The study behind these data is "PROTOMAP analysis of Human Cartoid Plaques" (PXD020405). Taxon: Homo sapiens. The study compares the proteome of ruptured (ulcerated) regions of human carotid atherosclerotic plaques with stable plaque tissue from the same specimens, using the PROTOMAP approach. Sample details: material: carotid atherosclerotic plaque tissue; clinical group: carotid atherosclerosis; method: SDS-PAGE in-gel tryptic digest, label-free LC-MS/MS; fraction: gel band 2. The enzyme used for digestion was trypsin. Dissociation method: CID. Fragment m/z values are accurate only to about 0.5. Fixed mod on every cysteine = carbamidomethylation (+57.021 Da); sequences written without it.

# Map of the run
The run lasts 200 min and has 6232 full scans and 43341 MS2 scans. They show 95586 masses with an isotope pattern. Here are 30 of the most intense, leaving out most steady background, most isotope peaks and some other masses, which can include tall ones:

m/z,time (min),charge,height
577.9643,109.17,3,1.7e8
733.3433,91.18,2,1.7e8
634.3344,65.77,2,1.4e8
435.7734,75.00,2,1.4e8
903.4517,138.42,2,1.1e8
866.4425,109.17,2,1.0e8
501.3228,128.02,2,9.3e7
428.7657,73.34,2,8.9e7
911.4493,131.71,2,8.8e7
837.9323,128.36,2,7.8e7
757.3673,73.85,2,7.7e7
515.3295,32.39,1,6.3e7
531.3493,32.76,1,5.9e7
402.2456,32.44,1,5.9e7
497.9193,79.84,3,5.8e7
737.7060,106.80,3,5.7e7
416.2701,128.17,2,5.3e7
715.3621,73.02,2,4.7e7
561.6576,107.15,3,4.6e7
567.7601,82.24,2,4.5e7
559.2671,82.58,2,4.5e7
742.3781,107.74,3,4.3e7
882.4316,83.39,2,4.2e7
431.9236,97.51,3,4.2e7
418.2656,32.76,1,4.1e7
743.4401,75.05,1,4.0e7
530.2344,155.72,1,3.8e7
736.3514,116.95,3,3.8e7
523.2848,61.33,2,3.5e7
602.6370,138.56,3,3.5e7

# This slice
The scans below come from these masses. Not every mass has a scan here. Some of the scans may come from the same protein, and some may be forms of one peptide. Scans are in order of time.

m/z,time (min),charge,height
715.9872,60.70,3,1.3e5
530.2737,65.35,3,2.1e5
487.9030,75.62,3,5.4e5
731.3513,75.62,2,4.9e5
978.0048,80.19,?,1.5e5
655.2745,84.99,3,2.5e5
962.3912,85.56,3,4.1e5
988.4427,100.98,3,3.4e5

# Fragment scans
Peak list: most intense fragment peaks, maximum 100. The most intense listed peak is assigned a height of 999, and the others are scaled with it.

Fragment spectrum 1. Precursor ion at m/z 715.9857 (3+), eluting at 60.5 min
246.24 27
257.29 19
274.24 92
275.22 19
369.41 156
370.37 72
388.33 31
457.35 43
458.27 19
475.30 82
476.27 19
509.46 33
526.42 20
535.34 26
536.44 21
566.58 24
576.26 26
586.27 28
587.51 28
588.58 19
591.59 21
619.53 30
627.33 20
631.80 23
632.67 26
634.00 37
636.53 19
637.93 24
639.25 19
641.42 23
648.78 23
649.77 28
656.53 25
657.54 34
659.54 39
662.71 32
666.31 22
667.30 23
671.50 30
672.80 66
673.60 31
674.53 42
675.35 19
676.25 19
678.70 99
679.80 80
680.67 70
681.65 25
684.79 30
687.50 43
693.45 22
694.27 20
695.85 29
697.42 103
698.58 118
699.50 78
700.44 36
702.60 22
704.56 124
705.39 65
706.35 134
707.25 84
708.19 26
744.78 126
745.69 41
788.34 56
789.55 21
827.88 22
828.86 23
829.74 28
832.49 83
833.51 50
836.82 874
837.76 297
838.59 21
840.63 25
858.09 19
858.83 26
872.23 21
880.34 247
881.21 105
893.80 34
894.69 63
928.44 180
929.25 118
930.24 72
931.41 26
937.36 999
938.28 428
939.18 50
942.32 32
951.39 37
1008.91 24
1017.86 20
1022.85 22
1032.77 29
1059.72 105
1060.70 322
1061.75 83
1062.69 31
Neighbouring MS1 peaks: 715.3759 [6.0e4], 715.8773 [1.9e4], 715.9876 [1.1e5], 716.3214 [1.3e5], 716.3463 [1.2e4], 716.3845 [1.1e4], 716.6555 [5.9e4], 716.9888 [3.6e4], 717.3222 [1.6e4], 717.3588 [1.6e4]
Candidate sequences:
1) LCNSPSPQMNGKPCE[Methyl]GEAR - 60%
2) LCNSPSPQMNGKPCEGE[Methyl]AR - 25%
Interpreted peaks (top candidate):
832.49  y7+
744.78  y13++
836.82  y15++
880.34  y16++
937.36  y17++
678.70  y18+++
274.24  b2+
388.33  b3+
475.30  b4+
706.35  b13++
697.42  b13-H2O++
476.27  b4+ 13C
833.51  y7+ 13C

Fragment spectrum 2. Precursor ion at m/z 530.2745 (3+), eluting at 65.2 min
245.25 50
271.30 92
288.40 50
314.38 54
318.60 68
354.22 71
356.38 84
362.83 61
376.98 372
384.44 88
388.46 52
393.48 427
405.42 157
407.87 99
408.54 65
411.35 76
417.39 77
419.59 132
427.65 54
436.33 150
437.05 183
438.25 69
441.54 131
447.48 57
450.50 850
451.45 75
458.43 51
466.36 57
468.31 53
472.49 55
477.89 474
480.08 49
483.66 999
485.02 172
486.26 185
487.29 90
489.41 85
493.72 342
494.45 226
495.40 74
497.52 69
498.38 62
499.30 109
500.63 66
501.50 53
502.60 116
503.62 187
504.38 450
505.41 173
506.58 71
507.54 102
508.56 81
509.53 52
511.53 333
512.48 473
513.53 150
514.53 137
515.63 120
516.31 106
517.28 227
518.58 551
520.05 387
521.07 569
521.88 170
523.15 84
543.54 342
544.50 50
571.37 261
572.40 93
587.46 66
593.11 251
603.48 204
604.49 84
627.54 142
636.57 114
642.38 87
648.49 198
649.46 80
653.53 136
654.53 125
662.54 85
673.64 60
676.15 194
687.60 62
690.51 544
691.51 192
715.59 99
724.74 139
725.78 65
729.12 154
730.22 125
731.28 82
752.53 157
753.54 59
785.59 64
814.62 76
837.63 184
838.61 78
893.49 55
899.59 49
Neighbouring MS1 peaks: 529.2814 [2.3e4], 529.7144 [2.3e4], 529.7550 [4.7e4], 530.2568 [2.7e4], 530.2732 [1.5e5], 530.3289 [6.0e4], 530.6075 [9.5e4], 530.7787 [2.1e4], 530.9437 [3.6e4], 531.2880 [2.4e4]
Candidate sequences:
1) KDHSGQVFSVVSNGK - 99%
Interpreted peaks:
405.42  y4+
504.38  y5+
603.48  y6+
690.51  y7+
837.63  y8+
419.59  y8++
468.31  b4+
653.53  b6+
752.53  b7+
376.98  b7++
899.59  b8+
450.50  b8++
493.72  b9++
543.54  b10++
593.11  b11++
636.57  b12++
505.41  y5+ 13C
604.49  y6+ 13C
691.51  y7+ 13C
753.54  b7+ 13C
838.61  y8+ 13C

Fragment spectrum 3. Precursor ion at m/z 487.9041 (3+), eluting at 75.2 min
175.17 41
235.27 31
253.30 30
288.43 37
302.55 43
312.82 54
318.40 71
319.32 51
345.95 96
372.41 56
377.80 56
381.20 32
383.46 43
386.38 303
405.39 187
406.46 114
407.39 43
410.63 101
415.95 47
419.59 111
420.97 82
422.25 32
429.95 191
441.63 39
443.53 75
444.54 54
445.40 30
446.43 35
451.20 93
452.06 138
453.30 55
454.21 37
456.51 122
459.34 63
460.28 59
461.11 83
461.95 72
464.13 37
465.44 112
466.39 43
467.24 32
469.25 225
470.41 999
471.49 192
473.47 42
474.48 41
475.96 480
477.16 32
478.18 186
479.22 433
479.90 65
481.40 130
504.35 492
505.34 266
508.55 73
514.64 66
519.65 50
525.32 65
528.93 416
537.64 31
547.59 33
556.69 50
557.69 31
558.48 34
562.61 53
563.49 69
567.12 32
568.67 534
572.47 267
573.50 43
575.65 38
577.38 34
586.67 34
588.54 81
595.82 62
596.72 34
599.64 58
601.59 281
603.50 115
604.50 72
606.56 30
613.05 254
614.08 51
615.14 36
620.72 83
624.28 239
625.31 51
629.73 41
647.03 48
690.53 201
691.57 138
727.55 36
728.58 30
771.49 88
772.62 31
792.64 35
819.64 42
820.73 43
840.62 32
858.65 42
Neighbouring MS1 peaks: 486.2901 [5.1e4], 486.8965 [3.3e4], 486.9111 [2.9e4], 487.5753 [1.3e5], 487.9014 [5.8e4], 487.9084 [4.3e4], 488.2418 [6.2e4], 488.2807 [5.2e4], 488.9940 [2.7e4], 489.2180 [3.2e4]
Candidate sequences:
1) DHSGQVFSVVSN[Deamidated]GK - 98%
Interpreted peaks:
469.25  y9++
525.32  b5+
624.28  b6+
771.49  b7+
386.38  b7++
429.95  b8++
479.22  b9++
528.93  b10++
572.47  b11++
420.97  b8-H2O++
470.41  b9-H2O++
625.31  b6+ 13C
772.62  b7+ 13C

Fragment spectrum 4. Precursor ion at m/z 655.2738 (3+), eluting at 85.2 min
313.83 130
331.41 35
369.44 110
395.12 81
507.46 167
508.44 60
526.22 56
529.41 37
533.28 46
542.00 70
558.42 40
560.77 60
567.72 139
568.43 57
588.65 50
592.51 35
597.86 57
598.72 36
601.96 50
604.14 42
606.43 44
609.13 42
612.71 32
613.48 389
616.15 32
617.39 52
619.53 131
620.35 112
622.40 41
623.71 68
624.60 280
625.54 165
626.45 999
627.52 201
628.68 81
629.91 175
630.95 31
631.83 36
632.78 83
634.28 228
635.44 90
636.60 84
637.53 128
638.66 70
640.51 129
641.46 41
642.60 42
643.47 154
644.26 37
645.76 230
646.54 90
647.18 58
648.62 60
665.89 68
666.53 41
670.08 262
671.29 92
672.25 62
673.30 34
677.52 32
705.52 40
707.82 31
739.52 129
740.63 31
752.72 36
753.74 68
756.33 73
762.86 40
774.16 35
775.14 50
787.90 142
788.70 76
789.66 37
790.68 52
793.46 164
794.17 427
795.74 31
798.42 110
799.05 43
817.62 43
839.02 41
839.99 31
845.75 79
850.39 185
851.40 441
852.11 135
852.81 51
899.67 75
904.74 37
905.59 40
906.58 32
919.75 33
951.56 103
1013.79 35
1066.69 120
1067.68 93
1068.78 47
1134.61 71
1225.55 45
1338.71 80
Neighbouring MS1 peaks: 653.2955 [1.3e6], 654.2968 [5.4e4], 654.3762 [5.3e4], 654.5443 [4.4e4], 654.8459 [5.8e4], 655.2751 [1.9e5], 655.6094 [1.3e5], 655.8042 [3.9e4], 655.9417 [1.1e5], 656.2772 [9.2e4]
Candidate sequences:
1) CE[Methyl]NTDPGYNCLPCPPR - 50%
2) CENTD[Methyl]PGYNCLPCPPR - 35%
Interpreted peaks (top candidate):
369.44  y3+
529.41  y4+
626.45  y5+
313.83  y5++
739.52  y6+
507.46  y8++
665.89  y11++
774.16  y13++
634.28  b5+
951.56  b8+
1225.55  b10+
613.48  b10++
1338.71  b11+
670.08  b11++
798.42  b13++
627.52  y5+ 13C
635.44  b5+ 13C
740.63  y6+ 13C

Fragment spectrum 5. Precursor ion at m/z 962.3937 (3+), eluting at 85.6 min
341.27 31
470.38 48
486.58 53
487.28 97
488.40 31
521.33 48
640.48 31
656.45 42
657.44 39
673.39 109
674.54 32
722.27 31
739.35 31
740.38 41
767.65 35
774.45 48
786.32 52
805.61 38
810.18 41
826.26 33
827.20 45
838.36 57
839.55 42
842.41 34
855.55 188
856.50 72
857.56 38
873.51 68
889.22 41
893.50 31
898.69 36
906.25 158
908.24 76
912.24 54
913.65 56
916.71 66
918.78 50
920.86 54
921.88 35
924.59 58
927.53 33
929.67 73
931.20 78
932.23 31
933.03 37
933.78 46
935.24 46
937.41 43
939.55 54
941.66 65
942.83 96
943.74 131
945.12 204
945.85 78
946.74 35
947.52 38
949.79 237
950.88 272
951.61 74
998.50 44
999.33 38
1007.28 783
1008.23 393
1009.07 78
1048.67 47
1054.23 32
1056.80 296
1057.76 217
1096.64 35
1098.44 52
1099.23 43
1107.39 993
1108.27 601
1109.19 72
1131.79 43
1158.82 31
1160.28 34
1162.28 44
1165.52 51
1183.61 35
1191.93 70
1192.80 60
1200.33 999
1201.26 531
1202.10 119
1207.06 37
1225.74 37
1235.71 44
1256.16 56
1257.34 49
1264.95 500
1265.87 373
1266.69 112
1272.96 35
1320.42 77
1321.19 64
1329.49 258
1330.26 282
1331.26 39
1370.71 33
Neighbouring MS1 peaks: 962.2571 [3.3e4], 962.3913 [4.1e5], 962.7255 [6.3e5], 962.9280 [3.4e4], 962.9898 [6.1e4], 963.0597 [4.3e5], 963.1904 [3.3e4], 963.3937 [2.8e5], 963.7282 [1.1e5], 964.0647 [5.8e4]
Candidate sequences:
1) NNEEWTVDSCTE[Methyl]CHCQNSVTICK - 45%
2) NNEEWTVD[Methyl]SCTECHCQNSVTICK - 40%
Interpreted peaks (top candidate):
521.33  y4+
906.25  y14++
1007.28  y16++
1056.80  y17++
1107.39  y18++
1200.33  y19++
1264.95  y20++
1329.49  y21++
487.28  b4+
673.39  b5+
774.45  b6+
873.51  b7+
855.55  b7-H2O+
949.79  y15++ or y8+
488.40  b4+ 13C
674.54  b5+ 13C

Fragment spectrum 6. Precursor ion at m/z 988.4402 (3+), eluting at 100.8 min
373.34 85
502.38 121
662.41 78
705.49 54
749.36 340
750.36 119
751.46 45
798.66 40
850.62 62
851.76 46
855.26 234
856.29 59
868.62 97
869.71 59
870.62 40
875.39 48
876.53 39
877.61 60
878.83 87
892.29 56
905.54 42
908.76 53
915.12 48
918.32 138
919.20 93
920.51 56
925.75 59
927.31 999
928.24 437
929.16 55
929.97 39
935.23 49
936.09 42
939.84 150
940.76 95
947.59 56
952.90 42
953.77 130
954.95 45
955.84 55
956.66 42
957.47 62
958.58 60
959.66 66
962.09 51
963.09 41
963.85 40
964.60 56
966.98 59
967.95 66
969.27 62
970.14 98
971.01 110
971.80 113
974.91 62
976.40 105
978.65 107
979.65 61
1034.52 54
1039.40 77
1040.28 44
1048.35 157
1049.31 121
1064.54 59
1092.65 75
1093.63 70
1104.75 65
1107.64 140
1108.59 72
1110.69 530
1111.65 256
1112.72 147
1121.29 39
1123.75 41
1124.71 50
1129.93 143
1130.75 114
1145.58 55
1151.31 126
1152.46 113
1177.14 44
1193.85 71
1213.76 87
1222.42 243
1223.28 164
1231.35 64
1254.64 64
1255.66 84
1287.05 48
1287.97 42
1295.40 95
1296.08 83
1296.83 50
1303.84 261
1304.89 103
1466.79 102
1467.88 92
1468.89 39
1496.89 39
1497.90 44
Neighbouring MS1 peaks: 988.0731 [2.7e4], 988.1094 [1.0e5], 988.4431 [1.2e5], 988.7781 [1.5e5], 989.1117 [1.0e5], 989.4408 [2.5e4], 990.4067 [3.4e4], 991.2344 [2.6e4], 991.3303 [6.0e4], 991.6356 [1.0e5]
Candidate sequences:
1) SVAVYGQYGGQPCVGN[Deamidated]AFETQSCEPTR - 90%
2) SVAVYGQYGGQPCVGNAFETQ[Deamidated]SCEPTR - 5%
Interpreted peaks (top candidate):
373.34  y3+
502.38  y4+
662.41  y5+
877.61  y7+
978.65  y8+
1107.64  y9+
1254.64  y10+
1497.90  y13+
878.83  y15++
927.31  y16++
1129.93  y20++
705.49  b7+
868.62  b8+
1110.69  b11+
1466.79  b14+
1213.76  y22-H2O++
850.62  b8-H2O+
964.60  b10-H2O+
1092.65  b11-H2O+
749.36  y13++ or y6+
869.71  b8+ 13C
979.65  y8+ 13C
1108.59  y9+ 13C
1111.65  b11+ 13C
1467.88  b14+ 13C

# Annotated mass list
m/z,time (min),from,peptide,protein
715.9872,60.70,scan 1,LCNSPSPQMNGKPCE[Methyl]GEAR (site uncertain),THBS1
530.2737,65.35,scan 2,KDHSGQVFSVVSNGK,THBS1
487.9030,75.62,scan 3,DHSGQVFSVVSN[Deamidated]GK,THBS1
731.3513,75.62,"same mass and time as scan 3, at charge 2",DHSGQVFSVVSN[Deamidated]GK,THBS1
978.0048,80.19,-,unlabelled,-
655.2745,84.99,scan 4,CE[Methyl]NTDPGYNCLPCPPR (site uncertain),THBS1
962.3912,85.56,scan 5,NNEEWTVDSCTE[Methyl]CHCQNSVTICK (site uncertain),THBS1
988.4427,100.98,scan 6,SVAVYGQYGGQPCVGN[Deamidated]AFETQSCEPTR (site uncertain),C7

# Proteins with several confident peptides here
- Scans 1, 2, 3, 4 and 5: 5 peptides of Thrombospondin-1 (THBS1, P07996). These scans cover residues 110-124, 327-349, 461-479 and 608-623 of its 1170 residues.